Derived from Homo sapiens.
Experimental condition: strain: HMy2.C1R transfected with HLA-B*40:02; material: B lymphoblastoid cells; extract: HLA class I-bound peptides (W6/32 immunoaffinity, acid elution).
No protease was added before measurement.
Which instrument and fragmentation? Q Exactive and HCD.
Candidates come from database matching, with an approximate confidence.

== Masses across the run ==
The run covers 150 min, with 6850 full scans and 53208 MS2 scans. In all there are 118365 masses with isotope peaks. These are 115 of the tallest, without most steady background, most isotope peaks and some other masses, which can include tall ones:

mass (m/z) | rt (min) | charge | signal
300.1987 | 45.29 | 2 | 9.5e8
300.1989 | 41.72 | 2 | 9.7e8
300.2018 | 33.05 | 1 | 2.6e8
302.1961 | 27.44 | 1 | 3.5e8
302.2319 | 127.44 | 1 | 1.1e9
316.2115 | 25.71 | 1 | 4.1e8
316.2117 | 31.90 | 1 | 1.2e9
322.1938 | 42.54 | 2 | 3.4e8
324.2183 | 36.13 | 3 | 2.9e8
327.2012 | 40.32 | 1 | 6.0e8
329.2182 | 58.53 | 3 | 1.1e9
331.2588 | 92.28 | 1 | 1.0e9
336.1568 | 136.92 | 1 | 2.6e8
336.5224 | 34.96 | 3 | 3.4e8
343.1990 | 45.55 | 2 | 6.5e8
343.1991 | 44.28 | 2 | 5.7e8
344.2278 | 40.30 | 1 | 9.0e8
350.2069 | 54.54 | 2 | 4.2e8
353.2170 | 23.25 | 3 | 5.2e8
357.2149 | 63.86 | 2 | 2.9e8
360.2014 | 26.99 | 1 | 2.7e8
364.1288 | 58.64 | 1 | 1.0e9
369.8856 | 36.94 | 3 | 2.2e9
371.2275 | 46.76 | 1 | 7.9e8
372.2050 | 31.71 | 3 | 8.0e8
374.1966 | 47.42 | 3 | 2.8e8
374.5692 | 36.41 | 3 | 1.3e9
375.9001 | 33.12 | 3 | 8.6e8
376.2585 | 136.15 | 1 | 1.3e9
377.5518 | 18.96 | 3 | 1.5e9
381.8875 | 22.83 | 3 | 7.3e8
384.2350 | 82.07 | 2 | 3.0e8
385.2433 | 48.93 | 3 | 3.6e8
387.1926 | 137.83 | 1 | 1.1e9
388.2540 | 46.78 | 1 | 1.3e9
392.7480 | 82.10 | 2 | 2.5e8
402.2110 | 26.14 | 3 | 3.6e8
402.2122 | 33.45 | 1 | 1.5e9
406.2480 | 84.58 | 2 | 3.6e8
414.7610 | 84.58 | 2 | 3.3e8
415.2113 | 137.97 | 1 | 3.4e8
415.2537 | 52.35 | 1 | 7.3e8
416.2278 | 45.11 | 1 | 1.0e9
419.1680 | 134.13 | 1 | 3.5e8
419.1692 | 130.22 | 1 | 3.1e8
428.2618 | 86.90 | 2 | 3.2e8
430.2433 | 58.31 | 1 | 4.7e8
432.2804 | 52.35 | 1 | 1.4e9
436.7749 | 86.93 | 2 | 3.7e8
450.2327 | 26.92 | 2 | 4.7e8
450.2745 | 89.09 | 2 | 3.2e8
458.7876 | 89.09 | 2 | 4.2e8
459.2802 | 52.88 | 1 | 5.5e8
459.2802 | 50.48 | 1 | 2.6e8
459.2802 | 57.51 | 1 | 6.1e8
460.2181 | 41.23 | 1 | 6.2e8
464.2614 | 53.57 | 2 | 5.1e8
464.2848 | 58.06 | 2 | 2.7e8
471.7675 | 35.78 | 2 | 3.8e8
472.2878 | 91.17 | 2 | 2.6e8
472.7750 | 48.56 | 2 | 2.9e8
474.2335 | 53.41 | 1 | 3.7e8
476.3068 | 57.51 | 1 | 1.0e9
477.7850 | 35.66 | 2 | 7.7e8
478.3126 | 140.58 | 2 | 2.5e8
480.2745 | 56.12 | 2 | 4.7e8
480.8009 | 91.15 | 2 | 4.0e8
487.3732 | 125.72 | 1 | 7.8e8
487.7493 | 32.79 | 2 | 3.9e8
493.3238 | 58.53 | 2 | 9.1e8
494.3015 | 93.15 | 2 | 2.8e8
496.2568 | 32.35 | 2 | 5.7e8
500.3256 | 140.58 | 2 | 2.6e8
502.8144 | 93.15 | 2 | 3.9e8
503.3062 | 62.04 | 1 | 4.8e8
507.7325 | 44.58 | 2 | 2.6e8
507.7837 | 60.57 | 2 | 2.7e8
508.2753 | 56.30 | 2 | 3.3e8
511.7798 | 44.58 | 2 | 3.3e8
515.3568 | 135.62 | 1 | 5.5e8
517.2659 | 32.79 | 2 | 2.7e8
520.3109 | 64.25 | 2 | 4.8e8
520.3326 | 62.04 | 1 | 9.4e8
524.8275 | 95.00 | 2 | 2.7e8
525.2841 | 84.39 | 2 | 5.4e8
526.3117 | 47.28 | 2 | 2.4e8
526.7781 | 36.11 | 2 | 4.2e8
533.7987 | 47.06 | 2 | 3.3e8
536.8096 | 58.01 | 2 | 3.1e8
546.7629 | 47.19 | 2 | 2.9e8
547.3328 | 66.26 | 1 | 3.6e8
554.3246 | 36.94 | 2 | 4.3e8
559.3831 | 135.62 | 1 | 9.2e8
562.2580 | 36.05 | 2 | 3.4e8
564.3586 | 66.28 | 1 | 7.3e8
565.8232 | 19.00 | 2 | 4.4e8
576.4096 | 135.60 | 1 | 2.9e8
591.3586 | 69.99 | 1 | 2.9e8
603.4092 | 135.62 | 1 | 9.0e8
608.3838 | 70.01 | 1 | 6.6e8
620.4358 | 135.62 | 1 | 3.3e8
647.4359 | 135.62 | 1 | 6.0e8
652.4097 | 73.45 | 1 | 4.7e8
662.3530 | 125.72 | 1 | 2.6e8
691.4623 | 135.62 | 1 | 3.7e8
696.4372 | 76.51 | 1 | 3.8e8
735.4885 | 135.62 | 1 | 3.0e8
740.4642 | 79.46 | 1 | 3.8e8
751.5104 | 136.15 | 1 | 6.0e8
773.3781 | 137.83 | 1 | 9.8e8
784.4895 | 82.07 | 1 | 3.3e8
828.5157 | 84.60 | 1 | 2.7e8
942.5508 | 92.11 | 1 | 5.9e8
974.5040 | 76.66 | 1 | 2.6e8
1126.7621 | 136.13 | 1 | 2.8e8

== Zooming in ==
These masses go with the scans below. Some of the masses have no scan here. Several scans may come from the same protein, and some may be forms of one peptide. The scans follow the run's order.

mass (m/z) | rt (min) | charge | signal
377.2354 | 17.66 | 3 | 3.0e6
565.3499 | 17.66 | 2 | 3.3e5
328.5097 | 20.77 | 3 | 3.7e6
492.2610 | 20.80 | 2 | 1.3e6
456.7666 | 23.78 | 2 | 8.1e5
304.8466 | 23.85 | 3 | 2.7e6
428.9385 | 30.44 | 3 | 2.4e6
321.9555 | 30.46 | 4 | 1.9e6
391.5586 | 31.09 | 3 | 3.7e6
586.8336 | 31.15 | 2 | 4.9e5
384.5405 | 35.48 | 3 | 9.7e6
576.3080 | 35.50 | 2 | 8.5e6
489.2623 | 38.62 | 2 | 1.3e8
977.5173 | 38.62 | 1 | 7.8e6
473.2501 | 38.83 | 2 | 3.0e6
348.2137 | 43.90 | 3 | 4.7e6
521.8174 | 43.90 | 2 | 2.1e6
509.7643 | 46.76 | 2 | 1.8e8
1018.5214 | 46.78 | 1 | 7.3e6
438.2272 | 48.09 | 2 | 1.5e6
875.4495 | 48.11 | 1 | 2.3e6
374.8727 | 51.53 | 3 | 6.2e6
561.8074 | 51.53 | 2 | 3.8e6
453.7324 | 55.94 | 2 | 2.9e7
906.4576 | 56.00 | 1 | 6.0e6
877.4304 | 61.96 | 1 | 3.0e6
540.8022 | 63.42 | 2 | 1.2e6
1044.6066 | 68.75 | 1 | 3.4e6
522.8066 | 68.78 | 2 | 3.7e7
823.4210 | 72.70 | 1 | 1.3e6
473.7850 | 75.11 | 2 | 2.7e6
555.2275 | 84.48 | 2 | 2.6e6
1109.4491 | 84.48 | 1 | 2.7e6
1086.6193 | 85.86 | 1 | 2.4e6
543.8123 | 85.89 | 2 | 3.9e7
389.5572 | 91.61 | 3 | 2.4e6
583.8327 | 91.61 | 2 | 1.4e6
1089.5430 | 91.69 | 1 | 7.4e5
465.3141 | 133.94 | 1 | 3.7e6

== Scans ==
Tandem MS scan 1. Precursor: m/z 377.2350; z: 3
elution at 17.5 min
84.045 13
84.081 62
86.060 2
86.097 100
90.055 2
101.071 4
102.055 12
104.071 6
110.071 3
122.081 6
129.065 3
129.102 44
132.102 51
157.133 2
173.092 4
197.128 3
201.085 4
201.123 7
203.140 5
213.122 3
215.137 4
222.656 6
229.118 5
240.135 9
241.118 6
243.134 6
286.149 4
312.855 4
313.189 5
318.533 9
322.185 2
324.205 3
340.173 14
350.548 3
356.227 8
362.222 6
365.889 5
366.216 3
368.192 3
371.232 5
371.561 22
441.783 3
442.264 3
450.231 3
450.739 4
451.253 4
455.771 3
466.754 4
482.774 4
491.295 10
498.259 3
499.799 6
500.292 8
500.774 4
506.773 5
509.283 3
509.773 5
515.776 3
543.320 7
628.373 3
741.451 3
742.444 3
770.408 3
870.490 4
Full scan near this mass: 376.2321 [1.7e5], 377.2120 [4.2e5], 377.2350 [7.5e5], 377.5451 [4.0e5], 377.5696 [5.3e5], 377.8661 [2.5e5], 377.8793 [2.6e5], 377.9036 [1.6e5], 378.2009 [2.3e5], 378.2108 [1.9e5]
First choice: KEIAKKTQAL, fairly confident, 90%
Peak identities:
ion	m/z
Imm-E-H2O	84.05
Imm-K-NH3	84.08
Imm-L/I	86.10
Imm-Q	101.07
Imm-E	102.06
y1	132.10
y2	203.14
b4-NH3^2	213.12
int(EI-CO)	215.14
b2-H2O	240.14
b2-NH3	241.12
int(EI)	243.13
y3-H2O	313.19
b3	371.23
precursor-NH3^3	371.56
b4	442.26
b8-NH3^2	455.77
b9-NH3^2	491.30
b9^2	499.80
y5-NH3	543.32
y7-H2O	741.45
y7-NH3	742.44

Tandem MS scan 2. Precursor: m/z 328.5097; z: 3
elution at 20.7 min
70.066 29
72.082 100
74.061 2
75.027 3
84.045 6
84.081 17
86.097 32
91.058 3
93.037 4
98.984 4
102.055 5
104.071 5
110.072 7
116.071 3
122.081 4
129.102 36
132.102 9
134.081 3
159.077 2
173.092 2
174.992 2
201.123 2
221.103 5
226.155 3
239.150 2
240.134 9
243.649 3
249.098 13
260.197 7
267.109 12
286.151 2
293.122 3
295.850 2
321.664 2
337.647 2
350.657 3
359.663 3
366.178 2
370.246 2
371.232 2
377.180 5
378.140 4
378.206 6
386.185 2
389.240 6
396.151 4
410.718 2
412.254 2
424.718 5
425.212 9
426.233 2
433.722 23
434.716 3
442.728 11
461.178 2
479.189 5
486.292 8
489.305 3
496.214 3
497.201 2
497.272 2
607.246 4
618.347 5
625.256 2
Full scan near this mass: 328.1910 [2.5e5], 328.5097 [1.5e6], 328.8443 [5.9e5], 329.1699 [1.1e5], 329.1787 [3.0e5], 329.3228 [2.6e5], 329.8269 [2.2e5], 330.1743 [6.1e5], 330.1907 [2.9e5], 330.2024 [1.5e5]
First choice: VEHETQKL, confident, 99%
Peak identities:
ion	m/z
Imm-V	72.08
Imm-T	74.06
Imm-E-H2O	84.05
Imm-K-NH3	84.08
Imm-L/I	86.10
Imm-E	102.06
Imm-H	110.07
y1	132.10
a2	201.12
int(EH-H2O)	249.10
y2	260.20
int(EH)	267.11
b3	366.18
y3-H2O	370.25
y3-NH3	371.23
int(EHE-H2O)	378.14
y6^2	378.21
int(EHE)	396.15
y7-H2O^2	433.72
y7^2	442.73
y4	489.31
int(HETQ)	496.21
int(EHET)	497.20
y5	618.35

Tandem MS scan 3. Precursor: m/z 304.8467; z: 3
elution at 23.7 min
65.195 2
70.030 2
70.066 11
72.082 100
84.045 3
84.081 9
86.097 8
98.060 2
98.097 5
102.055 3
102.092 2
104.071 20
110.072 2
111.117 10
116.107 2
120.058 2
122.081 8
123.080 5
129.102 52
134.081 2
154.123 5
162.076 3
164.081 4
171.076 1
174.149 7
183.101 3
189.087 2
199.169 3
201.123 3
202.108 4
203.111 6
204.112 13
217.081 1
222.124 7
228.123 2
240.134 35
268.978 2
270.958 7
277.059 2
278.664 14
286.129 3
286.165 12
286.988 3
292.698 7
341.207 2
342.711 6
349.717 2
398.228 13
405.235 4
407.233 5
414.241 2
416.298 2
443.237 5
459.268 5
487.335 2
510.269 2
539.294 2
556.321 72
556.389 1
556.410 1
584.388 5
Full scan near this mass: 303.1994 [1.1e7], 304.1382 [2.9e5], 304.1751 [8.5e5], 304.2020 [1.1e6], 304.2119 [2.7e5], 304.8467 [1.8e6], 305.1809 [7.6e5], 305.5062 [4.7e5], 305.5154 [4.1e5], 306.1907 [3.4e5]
First choice: VEKPGNRL, confident, 99%
Peak identities:
ion	m/z
Imm-P	70.07
Imm-V	72.08
Imm-E-H2O	84.05
Imm-K-NH3	84.08
Imm-L/I	86.10
Imm-E	102.06
a2	201.12
y5^2	278.66
y6^2	342.71
y7-H2O^2	398.23
y7^2	407.23
y4	459.27
y5-NH3	539.29
y5	556.32

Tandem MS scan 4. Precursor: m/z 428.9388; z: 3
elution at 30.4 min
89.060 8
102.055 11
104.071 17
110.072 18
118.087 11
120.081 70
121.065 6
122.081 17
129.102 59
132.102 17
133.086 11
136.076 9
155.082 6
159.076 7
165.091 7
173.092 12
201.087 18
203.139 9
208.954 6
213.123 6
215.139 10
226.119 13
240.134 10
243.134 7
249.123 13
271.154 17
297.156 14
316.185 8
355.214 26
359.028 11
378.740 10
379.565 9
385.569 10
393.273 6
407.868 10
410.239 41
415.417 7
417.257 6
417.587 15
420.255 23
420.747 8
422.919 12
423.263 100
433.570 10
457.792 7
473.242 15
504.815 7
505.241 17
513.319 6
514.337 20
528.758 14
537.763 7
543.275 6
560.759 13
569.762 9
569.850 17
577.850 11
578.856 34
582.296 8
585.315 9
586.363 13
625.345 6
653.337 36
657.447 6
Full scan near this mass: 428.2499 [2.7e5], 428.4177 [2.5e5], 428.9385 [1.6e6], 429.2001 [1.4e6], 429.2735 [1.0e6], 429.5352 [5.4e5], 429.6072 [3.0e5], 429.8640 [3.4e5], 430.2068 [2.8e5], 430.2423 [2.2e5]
First choice: KEIEKLRKQL, fairly confident, 95%
Peak identities:
ion	m/z
Imm-E	102.06
y1	132.10
b2-H2O	240.13
y2-NH3	243.13
y6^2	393.27
precursor-NH3^3	423.26
y7^2	457.79
b8-NH3^2	504.82
b8^2	513.32
y8^2	514.34
y9-H2O^2	569.85
y9^2	578.86
y5	657.45

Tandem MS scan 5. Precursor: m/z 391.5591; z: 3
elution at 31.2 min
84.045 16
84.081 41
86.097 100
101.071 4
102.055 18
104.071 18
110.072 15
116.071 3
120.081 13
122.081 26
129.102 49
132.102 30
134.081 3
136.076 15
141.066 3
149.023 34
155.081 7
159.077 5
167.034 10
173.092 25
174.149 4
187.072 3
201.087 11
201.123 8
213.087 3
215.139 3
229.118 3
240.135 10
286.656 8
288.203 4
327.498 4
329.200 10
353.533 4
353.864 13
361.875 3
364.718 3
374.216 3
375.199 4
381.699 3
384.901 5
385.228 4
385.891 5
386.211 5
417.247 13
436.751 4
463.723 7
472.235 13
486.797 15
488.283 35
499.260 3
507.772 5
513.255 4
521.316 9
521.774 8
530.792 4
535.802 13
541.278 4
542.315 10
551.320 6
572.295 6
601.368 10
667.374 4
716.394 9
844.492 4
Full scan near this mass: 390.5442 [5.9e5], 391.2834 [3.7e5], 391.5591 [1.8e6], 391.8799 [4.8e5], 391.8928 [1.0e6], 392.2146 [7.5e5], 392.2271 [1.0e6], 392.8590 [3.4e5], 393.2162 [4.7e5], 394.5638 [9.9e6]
First choice: AEKKDIAERL, confident, 99%
Peak identities:
ion	m/z
Imm-E-H2O	84.05
Imm-K-NH3	84.08
Imm-L/I	86.10
Imm-E	102.06
y1	132.10
a2	173.09
b2	201.09
b5^2	286.66
y2	288.20
y3	417.25
y8^2	486.80
y4	488.28
y9-H2O^2	542.32
y9^2	551.32
y5	601.37
b6-H2O	667.37
y6	716.39
y7	844.49

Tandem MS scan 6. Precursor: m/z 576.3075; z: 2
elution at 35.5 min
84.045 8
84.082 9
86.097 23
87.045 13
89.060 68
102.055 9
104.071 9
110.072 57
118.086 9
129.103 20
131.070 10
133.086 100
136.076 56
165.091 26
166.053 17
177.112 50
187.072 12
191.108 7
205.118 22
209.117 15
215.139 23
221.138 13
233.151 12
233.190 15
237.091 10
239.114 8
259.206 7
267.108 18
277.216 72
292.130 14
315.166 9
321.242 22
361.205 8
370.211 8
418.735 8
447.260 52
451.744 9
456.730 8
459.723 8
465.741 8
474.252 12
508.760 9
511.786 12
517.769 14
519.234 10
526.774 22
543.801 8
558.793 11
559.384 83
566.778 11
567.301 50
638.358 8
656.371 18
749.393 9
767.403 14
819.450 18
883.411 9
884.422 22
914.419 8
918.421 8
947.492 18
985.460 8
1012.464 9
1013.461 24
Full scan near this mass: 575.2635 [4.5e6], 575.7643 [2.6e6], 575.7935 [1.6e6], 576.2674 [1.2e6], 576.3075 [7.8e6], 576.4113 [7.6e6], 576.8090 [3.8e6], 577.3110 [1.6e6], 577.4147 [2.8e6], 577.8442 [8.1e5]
First choice: EERKIYQSV, confident, 99%
Peak identities:
ion	m/z
Imm-E-H2O	84.05
Imm-K-NH3	84.08
Imm-L/I	86.10
a1	102.06
y1	118.09
Imm-Y	136.08
y2	205.12
y3-H2O	315.17
y7^2	447.26
b7-NH3^2	465.74
b7^2	474.25
b8-H2O^2	508.76
y8^2	511.79
b8^2	517.77
precursor-H2O^2	567.30
b5-H2O	638.36
b5	656.37
b6	819.45
b7	947.49

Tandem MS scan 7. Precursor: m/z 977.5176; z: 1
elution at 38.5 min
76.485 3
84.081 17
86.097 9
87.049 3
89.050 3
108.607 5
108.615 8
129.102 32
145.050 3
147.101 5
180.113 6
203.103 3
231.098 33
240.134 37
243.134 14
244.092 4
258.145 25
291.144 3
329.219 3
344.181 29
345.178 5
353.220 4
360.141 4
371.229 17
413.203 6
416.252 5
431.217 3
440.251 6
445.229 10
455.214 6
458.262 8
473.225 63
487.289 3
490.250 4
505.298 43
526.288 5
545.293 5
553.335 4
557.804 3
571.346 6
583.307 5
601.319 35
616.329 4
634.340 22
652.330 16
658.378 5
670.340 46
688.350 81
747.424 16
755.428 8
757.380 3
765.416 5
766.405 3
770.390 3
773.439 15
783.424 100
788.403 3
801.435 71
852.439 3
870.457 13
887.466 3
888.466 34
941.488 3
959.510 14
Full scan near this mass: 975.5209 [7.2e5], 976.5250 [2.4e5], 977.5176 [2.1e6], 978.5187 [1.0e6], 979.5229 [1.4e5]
First choice: TEIEKSISA, confident, 99%
Peak identities:
ion	m/z
Imm-K-NH3	84.08
Imm-L/I	86.10
a2	203.10
b2	231.10
int(EK-H2O)	240.13
int(EI)	243.13
int(EK)	258.15
int(KSI)	329.22
b3	344.18
int(EKS)	345.18
int(IEK-H2O)	353.22
int(IEK)	371.23
int(KSIS)	416.25
a4	445.23
b4-H2O	455.21
int(IEKS)	458.26
b4	473.23
y5-H2O	487.29
y5	505.30
b5-H2O	583.31
b5	601.32
y6-H2O	616.33
y6	634.34
b6-H2O	670.34
b6	688.35
y7	747.42
a7	773.44
b7-H2O	783.42
b7	801.44
b8-H2O	870.46
b8	888.47
precursor-H2O	959.51

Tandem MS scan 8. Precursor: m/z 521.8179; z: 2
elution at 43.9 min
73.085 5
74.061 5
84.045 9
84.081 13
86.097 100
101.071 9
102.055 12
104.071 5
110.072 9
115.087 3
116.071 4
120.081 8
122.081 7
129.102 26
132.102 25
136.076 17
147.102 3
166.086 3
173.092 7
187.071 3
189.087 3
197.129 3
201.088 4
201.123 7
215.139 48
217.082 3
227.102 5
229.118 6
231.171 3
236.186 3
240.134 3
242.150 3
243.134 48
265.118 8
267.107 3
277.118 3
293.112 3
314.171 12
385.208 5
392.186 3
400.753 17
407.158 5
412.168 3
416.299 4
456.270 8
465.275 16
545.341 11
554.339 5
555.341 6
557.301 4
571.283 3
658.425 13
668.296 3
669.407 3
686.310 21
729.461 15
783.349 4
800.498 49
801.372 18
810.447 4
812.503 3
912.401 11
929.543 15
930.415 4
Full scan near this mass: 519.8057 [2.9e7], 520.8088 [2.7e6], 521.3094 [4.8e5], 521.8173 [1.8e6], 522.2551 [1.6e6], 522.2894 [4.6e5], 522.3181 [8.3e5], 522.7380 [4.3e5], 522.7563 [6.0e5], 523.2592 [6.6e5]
First choice: IEAAIERKI, confident, 99%
Peak identities:
ion	m/z
Imm-E-H2O	84.05
Imm-K-NH3	84.08
Imm-L/I	86.10
Imm-E	102.06
y1	132.10
int(EA-CO)	173.09
int(EA)	201.09
a2	215.14
b2	243.13
b3	314.17
b4	385.21
y7^2	400.75
y3	416.30
b8^2	456.27
y8^2	465.28
y4	545.34
y5	658.43
y6	729.46
y7	800.50
y8	929.54

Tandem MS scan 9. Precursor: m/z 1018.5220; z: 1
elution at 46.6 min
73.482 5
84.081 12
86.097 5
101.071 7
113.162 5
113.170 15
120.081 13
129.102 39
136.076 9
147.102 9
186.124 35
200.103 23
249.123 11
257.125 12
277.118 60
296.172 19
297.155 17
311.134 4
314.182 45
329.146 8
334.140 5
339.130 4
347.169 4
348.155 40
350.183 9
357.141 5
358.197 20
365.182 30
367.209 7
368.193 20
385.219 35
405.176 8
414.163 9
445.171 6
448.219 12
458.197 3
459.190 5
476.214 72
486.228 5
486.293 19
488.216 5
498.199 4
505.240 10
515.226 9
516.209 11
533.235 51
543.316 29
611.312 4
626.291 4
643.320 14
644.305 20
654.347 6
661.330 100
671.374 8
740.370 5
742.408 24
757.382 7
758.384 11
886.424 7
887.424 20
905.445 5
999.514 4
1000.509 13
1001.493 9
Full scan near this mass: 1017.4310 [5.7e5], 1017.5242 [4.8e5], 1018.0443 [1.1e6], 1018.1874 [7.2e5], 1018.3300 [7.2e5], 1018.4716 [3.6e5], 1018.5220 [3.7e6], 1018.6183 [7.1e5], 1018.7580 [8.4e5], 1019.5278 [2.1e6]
First choice: FEAQGKPEL, confident, 99%
Peak identities:
ion	m/z
Imm-K-NH3	84.08
Imm-L/I	86.10
Imm-Q	101.07
Imm-F	120.08
int(GK)	186.12
int(AQ)	200.10
a2	249.12
int(AQG)	257.13
b2	277.12
int(EAQ-H2O)	311.13
int(QGK)	314.18
int(EAQ)	329.15
b3	348.16
y3	358.20
int(AQGK)	385.22
a4	448.22
b4-NH3	459.19
b4	476.21
y4	486.29
a5	505.24
b5-H2O	515.23
b5-NH3	516.21
b5	533.24
y5	543.32
b6-H2O	643.32
b6-NH3	644.31
y6-NH3	654.35
b6	661.33
y6	671.37
b7-H2O	740.37
y7	742.41
b7	758.38
b8	887.42
precursor-H2O	1000.51
precursor-NH3	1001.49

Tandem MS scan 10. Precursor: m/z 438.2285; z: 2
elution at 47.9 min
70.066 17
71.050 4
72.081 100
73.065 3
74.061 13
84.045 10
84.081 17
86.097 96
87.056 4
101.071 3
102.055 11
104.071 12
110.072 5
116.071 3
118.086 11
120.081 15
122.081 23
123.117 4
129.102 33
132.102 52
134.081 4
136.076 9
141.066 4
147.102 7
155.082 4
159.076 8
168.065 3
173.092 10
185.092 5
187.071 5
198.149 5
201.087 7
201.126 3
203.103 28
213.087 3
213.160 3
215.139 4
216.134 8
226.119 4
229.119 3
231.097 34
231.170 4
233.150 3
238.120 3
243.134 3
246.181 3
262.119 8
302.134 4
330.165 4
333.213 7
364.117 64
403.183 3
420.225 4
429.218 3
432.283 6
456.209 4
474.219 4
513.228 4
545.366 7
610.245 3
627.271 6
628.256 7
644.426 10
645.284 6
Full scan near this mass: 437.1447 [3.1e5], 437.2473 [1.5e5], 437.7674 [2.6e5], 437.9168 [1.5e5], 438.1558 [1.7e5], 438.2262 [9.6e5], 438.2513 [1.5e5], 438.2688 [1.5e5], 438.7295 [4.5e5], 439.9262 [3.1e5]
First choice: TEATAGNVL, confident, 99%
Peak identities:
ion	m/z
Imm-V	72.08
a1	74.06
Imm-E-H2O	84.05
Imm-L/I	86.10
Imm-N	87.06
Imm-E	102.06
y1	132.10
int(AT-H2O)	155.08
int(AT)	173.09
int(EA)	201.09
a2	203.10
b2-H2O	213.09
y2-H2O	213.16
b2	231.10
y2	231.17
b3	302.13
b4	403.18
precursor-H2O^2	429.22
b5-H2O	456.21
b5	474.22
b6-H2O	513.23
b7-H2O	627.27
b7-NH3	628.26
b7	645.28

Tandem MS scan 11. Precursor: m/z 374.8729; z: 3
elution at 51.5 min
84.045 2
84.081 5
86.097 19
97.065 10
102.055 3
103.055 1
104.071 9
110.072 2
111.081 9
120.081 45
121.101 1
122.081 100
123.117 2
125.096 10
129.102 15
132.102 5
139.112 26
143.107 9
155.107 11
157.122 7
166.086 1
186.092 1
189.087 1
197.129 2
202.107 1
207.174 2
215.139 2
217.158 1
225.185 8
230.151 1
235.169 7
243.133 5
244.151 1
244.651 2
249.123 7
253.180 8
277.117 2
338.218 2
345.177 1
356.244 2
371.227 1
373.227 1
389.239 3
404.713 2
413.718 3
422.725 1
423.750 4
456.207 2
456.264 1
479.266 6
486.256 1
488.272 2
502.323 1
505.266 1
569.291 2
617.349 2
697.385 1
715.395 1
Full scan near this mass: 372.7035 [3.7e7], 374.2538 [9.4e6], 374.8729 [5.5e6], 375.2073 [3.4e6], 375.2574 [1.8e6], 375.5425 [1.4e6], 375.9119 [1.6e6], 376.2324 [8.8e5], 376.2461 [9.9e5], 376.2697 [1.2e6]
First choice: FETKDIKEI, confident, 99%
Peak identities:
ion	m/z
Imm-E-H2O	84.05
Imm-K-NH3	84.08
Imm-L/I	86.10
Imm-E	102.06
Imm-F	120.08
y1	132.10
y2-H2O	243.13
a2	249.12
b2	277.12
int(TKD)	345.18
y3-H2O	371.23
y6^2	373.23
y3	389.24
y7^2	423.75
y8-H2O^2	479.27
int(DIKE)	486.26
y8^2	488.27
y4	502.32
y5	617.35

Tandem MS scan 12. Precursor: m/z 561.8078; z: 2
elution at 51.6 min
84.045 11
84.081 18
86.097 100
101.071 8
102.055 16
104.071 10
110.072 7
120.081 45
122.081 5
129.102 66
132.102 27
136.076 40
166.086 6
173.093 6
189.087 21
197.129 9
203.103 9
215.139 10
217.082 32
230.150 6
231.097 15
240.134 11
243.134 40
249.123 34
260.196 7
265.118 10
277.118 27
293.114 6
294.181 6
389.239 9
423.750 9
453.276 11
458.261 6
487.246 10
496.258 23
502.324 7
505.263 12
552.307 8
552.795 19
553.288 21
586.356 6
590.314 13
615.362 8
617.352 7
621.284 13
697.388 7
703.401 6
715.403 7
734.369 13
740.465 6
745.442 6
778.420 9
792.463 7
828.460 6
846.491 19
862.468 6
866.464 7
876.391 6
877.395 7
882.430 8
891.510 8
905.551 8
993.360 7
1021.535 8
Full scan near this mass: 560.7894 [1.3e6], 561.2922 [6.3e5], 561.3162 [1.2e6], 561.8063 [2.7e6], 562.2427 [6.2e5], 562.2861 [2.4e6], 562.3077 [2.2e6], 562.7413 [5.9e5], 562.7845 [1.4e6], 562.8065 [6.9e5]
The same neutral mass as scan 11, in a different charge state and at about the same time. Recurring here: scan 11's b2, y1, y3, y4, y5 and y7^2.
First choice: FETKDIKEI, confident, 99%
Peak identities:
ion	m/z
Imm-E-H2O	84.05
Imm-K-NH3	84.08
Imm-L/I	86.10
Imm-E	102.06
Imm-F	120.08
y1	132.10
int(ET-CO)	203.10
int(TK)	230.15
int(ET)	231.10
y2-H2O	243.13
a2	249.12
b2	277.12
y3	389.24
y7^2	423.75
int(TKDI)	458.26
b8^2	496.26
y4	502.32
precursor-H2O^2	552.80
precursor-NH3^2	553.29
y5	617.35
b5	621.28
b6	734.37
y6	745.44
y7	846.49
b7	862.47

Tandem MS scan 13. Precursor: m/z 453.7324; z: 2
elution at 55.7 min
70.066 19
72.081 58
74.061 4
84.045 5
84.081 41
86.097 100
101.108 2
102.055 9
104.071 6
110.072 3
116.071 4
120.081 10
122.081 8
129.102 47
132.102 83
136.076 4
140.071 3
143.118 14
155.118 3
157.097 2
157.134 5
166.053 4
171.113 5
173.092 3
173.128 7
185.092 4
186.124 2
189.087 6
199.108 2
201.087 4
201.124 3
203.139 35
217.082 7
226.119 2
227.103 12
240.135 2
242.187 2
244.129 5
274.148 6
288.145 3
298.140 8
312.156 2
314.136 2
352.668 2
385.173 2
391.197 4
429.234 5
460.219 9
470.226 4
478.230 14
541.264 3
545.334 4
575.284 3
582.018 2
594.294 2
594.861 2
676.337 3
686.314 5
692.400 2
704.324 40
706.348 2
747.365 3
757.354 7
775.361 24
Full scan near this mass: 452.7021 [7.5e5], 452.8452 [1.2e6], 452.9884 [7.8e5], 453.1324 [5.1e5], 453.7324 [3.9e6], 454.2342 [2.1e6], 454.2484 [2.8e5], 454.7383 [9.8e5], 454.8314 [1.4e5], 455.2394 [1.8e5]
First choice: KDFSPEAL, confident, 99%
Peak identities:
ion	m/z
Imm-P	70.07
Imm-E-H2O	84.05
Imm-K-NH3	84.08
Imm-L/I	86.10
a1	101.11
Imm-E	102.06
Imm-F	120.08
y1	132.10
int(SP-CO)	157.10
int(EA-CO)	173.09
int(SP)	185.09
int(EA)	201.09
y2	203.14
b2-H2O	226.12
b2-NH3	227.10
b2	244.13
b5^2	288.15
int(PEA)	298.14
int(SPE)	314.14
b6^2	352.67
int(SPEA)	385.17
b3	391.20
y4	429.23
b4-H2O	460.22
b4	478.23
b5	575.28
b6-H2O	686.31
b6	704.32
a7	747.37
b7-H2O	757.35
b7	775.36

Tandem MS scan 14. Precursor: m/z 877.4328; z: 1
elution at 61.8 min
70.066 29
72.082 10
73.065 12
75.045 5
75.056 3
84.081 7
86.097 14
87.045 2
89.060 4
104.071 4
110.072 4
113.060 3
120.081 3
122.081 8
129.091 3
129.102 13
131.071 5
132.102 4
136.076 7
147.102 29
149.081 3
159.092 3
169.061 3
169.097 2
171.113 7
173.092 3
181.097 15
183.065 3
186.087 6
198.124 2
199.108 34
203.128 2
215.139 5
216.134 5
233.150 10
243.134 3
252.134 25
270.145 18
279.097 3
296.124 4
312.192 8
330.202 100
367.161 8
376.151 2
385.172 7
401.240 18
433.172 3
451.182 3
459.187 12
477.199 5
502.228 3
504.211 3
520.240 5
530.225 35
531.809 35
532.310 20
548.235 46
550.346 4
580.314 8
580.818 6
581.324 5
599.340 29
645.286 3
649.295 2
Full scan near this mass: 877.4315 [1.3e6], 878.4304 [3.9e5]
First choice: YDPTAPTL, confident, 99%
Peak identities:
ion	m/z
Imm-P	70.07
Imm-L/I	86.10
y1	132.10
Imm-Y	136.08
int(AP)	169.10
int(PT-CO)	171.11
int(TA)	173.09
int(PT-H2O)	181.10
int(PT)	199.11
y2-H2O	215.14
y2	233.15
int(PTA-H2O)	252.13
int(PTA)	270.15
b2	279.10
y3-H2O	312.19
y3	330.20
b3	376.15
int(DPTA)	385.17
y4	401.24
b4-H2O	459.19
b4	477.20
a5	520.24
b5-H2O	530.23
b5	548.24
y6-H2O	581.32
y6	599.34
b6	645.29

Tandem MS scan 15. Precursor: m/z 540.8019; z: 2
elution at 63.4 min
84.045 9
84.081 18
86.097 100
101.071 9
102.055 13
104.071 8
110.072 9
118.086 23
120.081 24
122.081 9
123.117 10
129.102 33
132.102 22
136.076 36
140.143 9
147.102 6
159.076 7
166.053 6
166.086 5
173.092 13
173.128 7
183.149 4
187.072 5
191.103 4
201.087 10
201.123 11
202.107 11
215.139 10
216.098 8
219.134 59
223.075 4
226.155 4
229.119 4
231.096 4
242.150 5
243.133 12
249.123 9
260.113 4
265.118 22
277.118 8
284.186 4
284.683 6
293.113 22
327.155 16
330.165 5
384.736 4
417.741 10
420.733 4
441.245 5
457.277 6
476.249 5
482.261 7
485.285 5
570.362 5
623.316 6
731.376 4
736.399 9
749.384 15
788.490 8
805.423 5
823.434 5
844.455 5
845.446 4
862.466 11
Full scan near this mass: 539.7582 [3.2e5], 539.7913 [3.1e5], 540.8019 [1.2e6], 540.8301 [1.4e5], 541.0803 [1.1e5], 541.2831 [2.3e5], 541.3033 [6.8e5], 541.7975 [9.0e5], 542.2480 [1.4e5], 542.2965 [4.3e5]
First choice: YELKNTITV, confident, 99%
Peak identities:
ion	m/z
Imm-E-H2O	84.05
Imm-K-NH3	84.08
Imm-L/I	86.10
Imm-E	102.06
y1	118.09
Imm-Y	136.08
y2-H2O	201.12
int(TI)	215.14
int(NT)	216.10
y2	219.13
int(EL)	243.13
a2	265.12
b2	293.11
int(LKNT)	457.28
b8^2	482.26
b6-H2O	731.38
b6	749.38
y7	788.49
b7-H2O	844.46
b7-NH3	845.45
b7	862.47

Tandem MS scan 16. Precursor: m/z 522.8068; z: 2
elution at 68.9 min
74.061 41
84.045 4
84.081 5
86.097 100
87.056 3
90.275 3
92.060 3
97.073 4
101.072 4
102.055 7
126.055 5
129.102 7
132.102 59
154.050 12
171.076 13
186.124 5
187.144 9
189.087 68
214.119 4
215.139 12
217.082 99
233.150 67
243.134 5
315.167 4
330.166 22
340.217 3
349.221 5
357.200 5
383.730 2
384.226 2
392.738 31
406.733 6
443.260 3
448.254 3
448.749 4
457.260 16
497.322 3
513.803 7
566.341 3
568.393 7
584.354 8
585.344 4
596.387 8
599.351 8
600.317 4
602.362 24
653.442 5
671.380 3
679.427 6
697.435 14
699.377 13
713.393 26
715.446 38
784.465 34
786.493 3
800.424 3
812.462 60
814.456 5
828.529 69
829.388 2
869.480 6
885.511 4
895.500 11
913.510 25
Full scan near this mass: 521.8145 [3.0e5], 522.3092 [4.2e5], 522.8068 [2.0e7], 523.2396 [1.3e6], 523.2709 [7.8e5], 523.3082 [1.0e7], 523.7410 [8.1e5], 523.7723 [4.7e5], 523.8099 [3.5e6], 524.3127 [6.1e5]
First choice: SELIRNVTL, confident, 99%
Peak identities:
ion	m/z
Imm-T	74.06
Imm-E-H2O	84.05
Imm-L/I	86.10
Imm-N	87.06
Imm-E	102.06
y1	132.10
int(NV-CO)	186.12
a2	189.09
int(NV)	214.12
y2-H2O	215.14
b2	217.08
y2	233.15
int(EL)	243.13
int(NVT)	315.17
b3	330.17
y6-H2O^2	349.22
b6^2	357.20
b7^2	406.73
b8-H2O^2	448.25
b8-NH3^2	448.75
b8^2	457.26
int(LIRN)	497.32
precursor-H2O^2	513.80
y5-H2O	584.35
b5	599.35
y5	602.36
y6-H2O	697.44
b6	713.39
y6	715.45
a7	784.47
b7	812.46
y7	828.53
a8	885.51
b8-H2O	895.50
b8	913.51

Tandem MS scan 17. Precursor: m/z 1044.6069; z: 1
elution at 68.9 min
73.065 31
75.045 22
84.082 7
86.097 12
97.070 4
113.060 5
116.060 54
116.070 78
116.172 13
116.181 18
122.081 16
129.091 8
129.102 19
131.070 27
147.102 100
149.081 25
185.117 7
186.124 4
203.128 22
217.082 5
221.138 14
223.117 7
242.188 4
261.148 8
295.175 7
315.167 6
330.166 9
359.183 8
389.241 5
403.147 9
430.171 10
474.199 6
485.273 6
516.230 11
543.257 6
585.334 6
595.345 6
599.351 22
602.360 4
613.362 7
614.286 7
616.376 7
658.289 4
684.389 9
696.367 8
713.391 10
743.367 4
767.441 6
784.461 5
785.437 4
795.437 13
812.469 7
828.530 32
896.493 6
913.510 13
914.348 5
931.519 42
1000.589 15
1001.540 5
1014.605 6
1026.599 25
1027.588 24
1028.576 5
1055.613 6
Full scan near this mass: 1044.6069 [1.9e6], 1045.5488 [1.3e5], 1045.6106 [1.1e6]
Same neutral mass as scan 16, at another charge and at about the same time. Recurring here: scan 16's b2, b3, b5, b6, b7, b8, y5 and y7.
First choice: SELIRNVTL, confident, 99%
Peak identities:
ion	m/z
Imm-L/I	86.10
b2	217.08
int(NVT)	315.17
b3	330.17
y5-NH3	585.33
b5	599.35
y5	602.36
b6-NH3	696.37
b6	713.39
b7-NH3	795.44
b7	812.47
y7	828.53
b8	913.51
precursor-H2O	1026.60

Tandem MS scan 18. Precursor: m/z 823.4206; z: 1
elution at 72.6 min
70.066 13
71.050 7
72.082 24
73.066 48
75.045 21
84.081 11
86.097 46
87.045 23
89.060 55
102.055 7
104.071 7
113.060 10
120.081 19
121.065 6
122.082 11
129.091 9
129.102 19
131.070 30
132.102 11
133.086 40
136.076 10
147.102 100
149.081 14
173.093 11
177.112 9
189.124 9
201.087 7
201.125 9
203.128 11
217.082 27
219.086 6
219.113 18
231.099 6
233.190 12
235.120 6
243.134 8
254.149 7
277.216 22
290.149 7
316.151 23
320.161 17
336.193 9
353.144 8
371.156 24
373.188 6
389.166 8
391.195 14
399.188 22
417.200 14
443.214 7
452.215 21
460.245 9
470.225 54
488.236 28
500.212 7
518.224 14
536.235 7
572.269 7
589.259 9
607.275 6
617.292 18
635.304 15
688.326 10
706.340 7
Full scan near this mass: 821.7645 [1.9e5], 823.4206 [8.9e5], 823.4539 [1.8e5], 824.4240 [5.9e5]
First choice: SEVTAFAV, confident, 99%
Peak identities:
ion	m/z
Imm-V	72.08
Imm-E	102.06
Imm-F	120.08
y2	189.12
b2	217.08
int(AFA)	290.15
b3	316.15
int(TAF)	320.16
y3	336.19
b4-H2O	399.19
b4	417.20
a5	460.25
b5-H2O	470.23
b5	488.24
b6-H2O	617.29
b6	635.30
b7-H2O	688.33
b7	706.34

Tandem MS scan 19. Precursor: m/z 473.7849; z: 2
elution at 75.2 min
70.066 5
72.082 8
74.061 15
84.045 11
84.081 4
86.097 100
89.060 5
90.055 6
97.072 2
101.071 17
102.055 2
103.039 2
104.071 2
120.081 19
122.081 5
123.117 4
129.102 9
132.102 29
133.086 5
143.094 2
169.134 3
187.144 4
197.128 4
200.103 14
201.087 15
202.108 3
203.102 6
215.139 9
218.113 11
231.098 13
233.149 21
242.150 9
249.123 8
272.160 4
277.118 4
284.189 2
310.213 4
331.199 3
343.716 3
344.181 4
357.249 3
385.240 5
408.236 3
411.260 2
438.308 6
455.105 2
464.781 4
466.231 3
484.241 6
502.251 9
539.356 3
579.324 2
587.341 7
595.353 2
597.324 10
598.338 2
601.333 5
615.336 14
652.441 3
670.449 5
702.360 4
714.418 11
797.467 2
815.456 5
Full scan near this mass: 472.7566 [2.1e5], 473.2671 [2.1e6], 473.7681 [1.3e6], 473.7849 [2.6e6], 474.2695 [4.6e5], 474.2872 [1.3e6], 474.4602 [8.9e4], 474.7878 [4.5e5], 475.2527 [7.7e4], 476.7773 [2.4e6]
First choice: FEKPVLTL, fairly confident, 95%
Peak identities:
ion	m/z
Imm-P	70.07
Imm-V	72.08
Imm-T	74.06
Imm-E-H2O	84.05
Imm-K-NH3	84.08
Imm-L/I	86.10
Imm-E	102.06
Imm-F	120.08
y1	132.10
int(PV-CO)	169.13
int(PV)	197.13
y2-H2O	215.14
y2	233.15
a2	249.12
b2	277.12
int(PVL)	310.21
b7^2	408.24
int(PVLT)	411.26
int(KPVL)	438.31
precursor-H2O^2	464.78
b5	601.33
y6-H2O	652.44
y6	670.45
b6	714.42

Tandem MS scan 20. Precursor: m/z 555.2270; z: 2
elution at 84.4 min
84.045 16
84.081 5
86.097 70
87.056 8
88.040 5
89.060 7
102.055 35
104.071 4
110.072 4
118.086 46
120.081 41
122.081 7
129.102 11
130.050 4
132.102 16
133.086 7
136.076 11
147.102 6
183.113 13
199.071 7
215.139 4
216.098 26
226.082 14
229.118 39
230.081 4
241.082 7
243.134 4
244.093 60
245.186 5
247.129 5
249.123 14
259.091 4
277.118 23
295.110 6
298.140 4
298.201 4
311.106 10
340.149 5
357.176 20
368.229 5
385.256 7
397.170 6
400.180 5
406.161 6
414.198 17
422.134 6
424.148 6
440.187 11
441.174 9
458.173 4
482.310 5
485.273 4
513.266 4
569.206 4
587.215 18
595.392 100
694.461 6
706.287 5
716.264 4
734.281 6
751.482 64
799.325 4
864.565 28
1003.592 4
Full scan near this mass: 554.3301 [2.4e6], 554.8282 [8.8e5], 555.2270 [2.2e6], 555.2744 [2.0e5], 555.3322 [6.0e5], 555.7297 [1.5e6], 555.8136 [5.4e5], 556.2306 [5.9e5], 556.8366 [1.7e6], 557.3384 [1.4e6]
First choice: FEYM(+15.99)FEEV, confident, 99%
Peak identities:
ion	m/z
Imm-E-H2O	84.05
Imm-E	102.06
y1	118.09
Imm-F	120.08
Imm-Y	136.08
y2-H2O	229.12
y2	247.13
a2	249.12
b2	277.12
int(FEE)	406.16
b3	440.19
int(YM(+15.99)F)	458.17
b4-H2O	569.21
b4	587.22
a5	706.29
b5	734.28
b6-CH4SO	799.33

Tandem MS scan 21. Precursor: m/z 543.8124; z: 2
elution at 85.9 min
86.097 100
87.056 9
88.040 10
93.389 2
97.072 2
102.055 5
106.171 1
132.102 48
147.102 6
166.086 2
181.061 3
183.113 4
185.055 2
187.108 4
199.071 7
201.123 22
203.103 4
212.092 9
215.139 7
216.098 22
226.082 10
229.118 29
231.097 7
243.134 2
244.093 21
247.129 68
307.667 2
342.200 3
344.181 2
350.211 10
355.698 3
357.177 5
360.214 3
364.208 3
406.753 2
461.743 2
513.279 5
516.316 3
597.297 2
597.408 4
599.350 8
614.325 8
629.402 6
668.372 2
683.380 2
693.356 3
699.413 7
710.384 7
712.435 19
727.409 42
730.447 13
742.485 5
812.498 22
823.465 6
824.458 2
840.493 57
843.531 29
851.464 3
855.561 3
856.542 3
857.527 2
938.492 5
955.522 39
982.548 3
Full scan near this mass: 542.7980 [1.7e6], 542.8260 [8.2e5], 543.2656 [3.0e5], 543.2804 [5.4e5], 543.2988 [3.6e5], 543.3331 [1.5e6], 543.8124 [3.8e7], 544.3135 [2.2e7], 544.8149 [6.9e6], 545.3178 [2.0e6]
First choice: NEIRTLIDL, confident, 99%
Peak identities:
ion	m/z
Imm-L/I	86.10
a1	87.06
Imm-D	88.04
Imm-E	102.06
y1	132.10
int(TL)	215.14
a2	216.10
b2-H2O	226.08
y2-H2O	229.12
int(EI)	243.13
b2	244.09
y2	247.13
b5^2	307.67
y3-H2O	342.20
b6-NH3^2	355.70
b3	357.18
y3	360.21
b6^2	364.21
b4	513.28
b5-NH3	597.30
b5	614.33
a6	699.41
b6-NH3	710.38
y6-H2O	712.44
b6	727.41
y6	730.45
a7	812.50
b7-NH3	823.47
b7	840.49
y7	843.53
b8-NH3	938.49
b8	955.52

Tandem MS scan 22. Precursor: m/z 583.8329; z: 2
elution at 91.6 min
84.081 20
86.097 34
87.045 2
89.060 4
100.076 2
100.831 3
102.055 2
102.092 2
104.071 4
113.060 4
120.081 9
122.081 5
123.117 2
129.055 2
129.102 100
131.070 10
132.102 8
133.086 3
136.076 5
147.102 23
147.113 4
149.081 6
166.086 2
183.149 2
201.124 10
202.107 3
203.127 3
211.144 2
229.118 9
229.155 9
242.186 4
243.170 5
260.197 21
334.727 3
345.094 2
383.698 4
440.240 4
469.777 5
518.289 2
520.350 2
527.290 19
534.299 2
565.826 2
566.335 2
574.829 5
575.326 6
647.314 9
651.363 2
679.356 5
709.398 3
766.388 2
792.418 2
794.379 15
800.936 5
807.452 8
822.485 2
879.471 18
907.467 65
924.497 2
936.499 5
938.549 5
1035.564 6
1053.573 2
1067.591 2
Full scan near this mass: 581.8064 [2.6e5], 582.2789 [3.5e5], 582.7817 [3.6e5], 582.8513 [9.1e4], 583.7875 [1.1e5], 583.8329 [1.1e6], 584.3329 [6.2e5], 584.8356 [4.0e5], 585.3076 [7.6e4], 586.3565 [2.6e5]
First choice: VEFRDFLKI, confident, 99%
Peak identities:
ion	m/z
Imm-K-NH3	84.08
Imm-L/I	86.10
Imm-E	102.06
Imm-F	120.08
y1	132.10
a2	201.12
b2	229.12
y2-H2O	242.19
y2-NH3	243.17
y2	260.20
y7^2	469.78
b8^2	518.29
y4	520.35
y8^2	534.30
precursor-H2O^2	574.83
precursor-H2O^2 isotope	575.33
b5	647.31
a6	766.39
b6	794.38
a7	879.47
b7	907.47
y7	938.55
b8	1035.56
y8	1067.59

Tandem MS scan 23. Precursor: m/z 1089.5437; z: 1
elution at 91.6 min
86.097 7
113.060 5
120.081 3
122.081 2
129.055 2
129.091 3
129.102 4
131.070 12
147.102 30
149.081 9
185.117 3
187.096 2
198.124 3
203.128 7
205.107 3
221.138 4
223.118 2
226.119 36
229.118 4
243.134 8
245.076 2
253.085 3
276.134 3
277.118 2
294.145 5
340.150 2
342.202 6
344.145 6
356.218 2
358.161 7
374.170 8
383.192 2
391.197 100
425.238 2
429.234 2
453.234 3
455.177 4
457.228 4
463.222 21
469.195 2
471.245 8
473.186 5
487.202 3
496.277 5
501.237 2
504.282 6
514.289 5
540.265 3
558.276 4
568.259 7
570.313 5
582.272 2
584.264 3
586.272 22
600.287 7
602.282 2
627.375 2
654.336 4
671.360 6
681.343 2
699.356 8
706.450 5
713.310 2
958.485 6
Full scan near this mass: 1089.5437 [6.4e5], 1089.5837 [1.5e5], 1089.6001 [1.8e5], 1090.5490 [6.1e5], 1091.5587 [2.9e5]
First choice: IEVEDLPQF, confident, 99%
Peak identities:
ion	m/z
Imm-L/I	86.10
Imm-F	120.08
int(PQ-CO)	198.12
int(PQ)	226.12
int(EV)	229.12
b2	243.13
int(ED)	245.08
y2-H2O	276.13
y2	294.15
int(EVE-H2O)	340.15
b3	342.20
int(VED)	344.15
int(EVE)	358.16
y3	391.20
b4-H2O	453.23
int(VEDL)	457.23
b4	471.25
int(EVED)	473.19
y4	504.28
a5	558.28
b5-H2O	568.26
b5	586.27
y5-NH3	602.28
a6	671.36
b6-H2O	681.34
b6	699.36

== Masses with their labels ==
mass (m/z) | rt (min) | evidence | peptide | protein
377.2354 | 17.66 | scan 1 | KEIAKKTQAL | ADK
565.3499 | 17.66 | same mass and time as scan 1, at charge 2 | KEIAKKTQAL | ADK
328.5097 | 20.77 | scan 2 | VEHETQKL | STK10 (or a close relative)
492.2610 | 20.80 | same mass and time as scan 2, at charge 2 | VEHETQKL | STK10 (or a close relative)
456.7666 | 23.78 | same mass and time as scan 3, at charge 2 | VEKPGNRL | TIMM8B
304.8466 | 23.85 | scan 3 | VEKPGNRL | TIMM8B
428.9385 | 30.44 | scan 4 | KEIEKLRKQL | PDRG1
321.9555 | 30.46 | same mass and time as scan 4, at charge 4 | KEIEKLRKQL | PDRG1
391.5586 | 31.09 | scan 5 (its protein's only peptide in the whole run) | AEKKDIAERL | KIAA0513 (rests on one peptide)
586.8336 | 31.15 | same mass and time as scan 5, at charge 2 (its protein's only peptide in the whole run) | AEKKDIAERL | KIAA0513 (rests on one peptide)
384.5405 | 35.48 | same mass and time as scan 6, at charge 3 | EERKIYQSV | HLTF
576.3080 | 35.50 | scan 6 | EERKIYQSV | HLTF
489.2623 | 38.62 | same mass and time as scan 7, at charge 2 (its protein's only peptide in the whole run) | TEIEKSISA | TNFRSF17 (rests on one peptide)
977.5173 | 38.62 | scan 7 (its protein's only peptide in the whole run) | TEIEKSISA | TNFRSF17 (rests on one peptide)
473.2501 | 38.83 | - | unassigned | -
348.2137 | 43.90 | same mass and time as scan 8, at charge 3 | IEAAIERKI | RELB
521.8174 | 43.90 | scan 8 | IEAAIERKI | RELB
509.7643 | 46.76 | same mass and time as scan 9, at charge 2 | FEAQGKPEL | PDRG1
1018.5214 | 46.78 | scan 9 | FEAQGKPEL | PDRG1
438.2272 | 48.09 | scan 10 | TEATAGNVL | SLC38A10
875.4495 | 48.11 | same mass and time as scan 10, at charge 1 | TEATAGNVL | SLC38A10
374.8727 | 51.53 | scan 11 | FETKDIKEI | ADK
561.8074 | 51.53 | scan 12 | FETKDIKEI | ADK
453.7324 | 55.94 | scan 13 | KDFSPEAL | EIF3H
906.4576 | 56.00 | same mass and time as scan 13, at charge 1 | KDFSPEAL | EIF3H
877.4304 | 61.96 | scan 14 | YDPTAPTL | RELB
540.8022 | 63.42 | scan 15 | YELKNTITV | PNPLA2
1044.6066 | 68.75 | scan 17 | SELIRNVTL | EFTUD2
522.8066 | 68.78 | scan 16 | SELIRNVTL | EFTUD2
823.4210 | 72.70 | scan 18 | SEVTAFAV | ADK
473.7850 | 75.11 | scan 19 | FEKPVLTL | MIOS
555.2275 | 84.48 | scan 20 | FEYM(+15.99)FEEV | EIF3H
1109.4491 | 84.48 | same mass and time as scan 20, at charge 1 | FEYM(+15.99)FEEV | EIF3H
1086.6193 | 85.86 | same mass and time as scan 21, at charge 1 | NEIRTLIDL | HLTF
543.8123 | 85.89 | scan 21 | NEIRTLIDL | HLTF
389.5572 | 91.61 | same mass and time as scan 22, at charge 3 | VEFRDFLKI | STK10
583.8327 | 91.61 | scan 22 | VEFRDFLKI | STK10
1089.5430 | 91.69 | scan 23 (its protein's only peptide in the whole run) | IEVEDLPQF | CDKN2AIPNL (rests on one peptide)
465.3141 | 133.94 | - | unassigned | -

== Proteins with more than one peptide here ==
- Scans 1, 11, 12 and 18: 3 peptides of Adenosine kinase (ADK, P55263). These scans cover residues 253-268 and 294-301 of its 362 residues.
- Scans 2 and 22: 2 peptides of Serine/threonine-protein kinase 10 (STK10, O94804). These scans cover residues 265-273 and 892-899 of its 968 residues. 1 of the peptides could also come from a close relative.
- Scans 4 and 9: 2 peptides of p53 and DNA damage-regulated protein 1 (PDRG1, Q9NUG6). These scans cover residues 86-95 and 103-111 of its 133 residues.
- Scans 6 and 21: 2 peptides of Helicase-like transcription factor (HLTF, Q14527). These scans cover residues 673-681 and 1001-1009 of its 1009 residues.
- Scans 8 and 14: 2 peptides of Transcription factor RelB (RELB, Q01201). These scans cover residues 235-243 and 491-498 of its 579 residues.
- Scans 13 and 20: 2 peptides of Eukaryotic translation initiation factor 3 subunit H (EIF3H, O15372). These scans cover residues 180-187 and 194-201 of its 352 residues.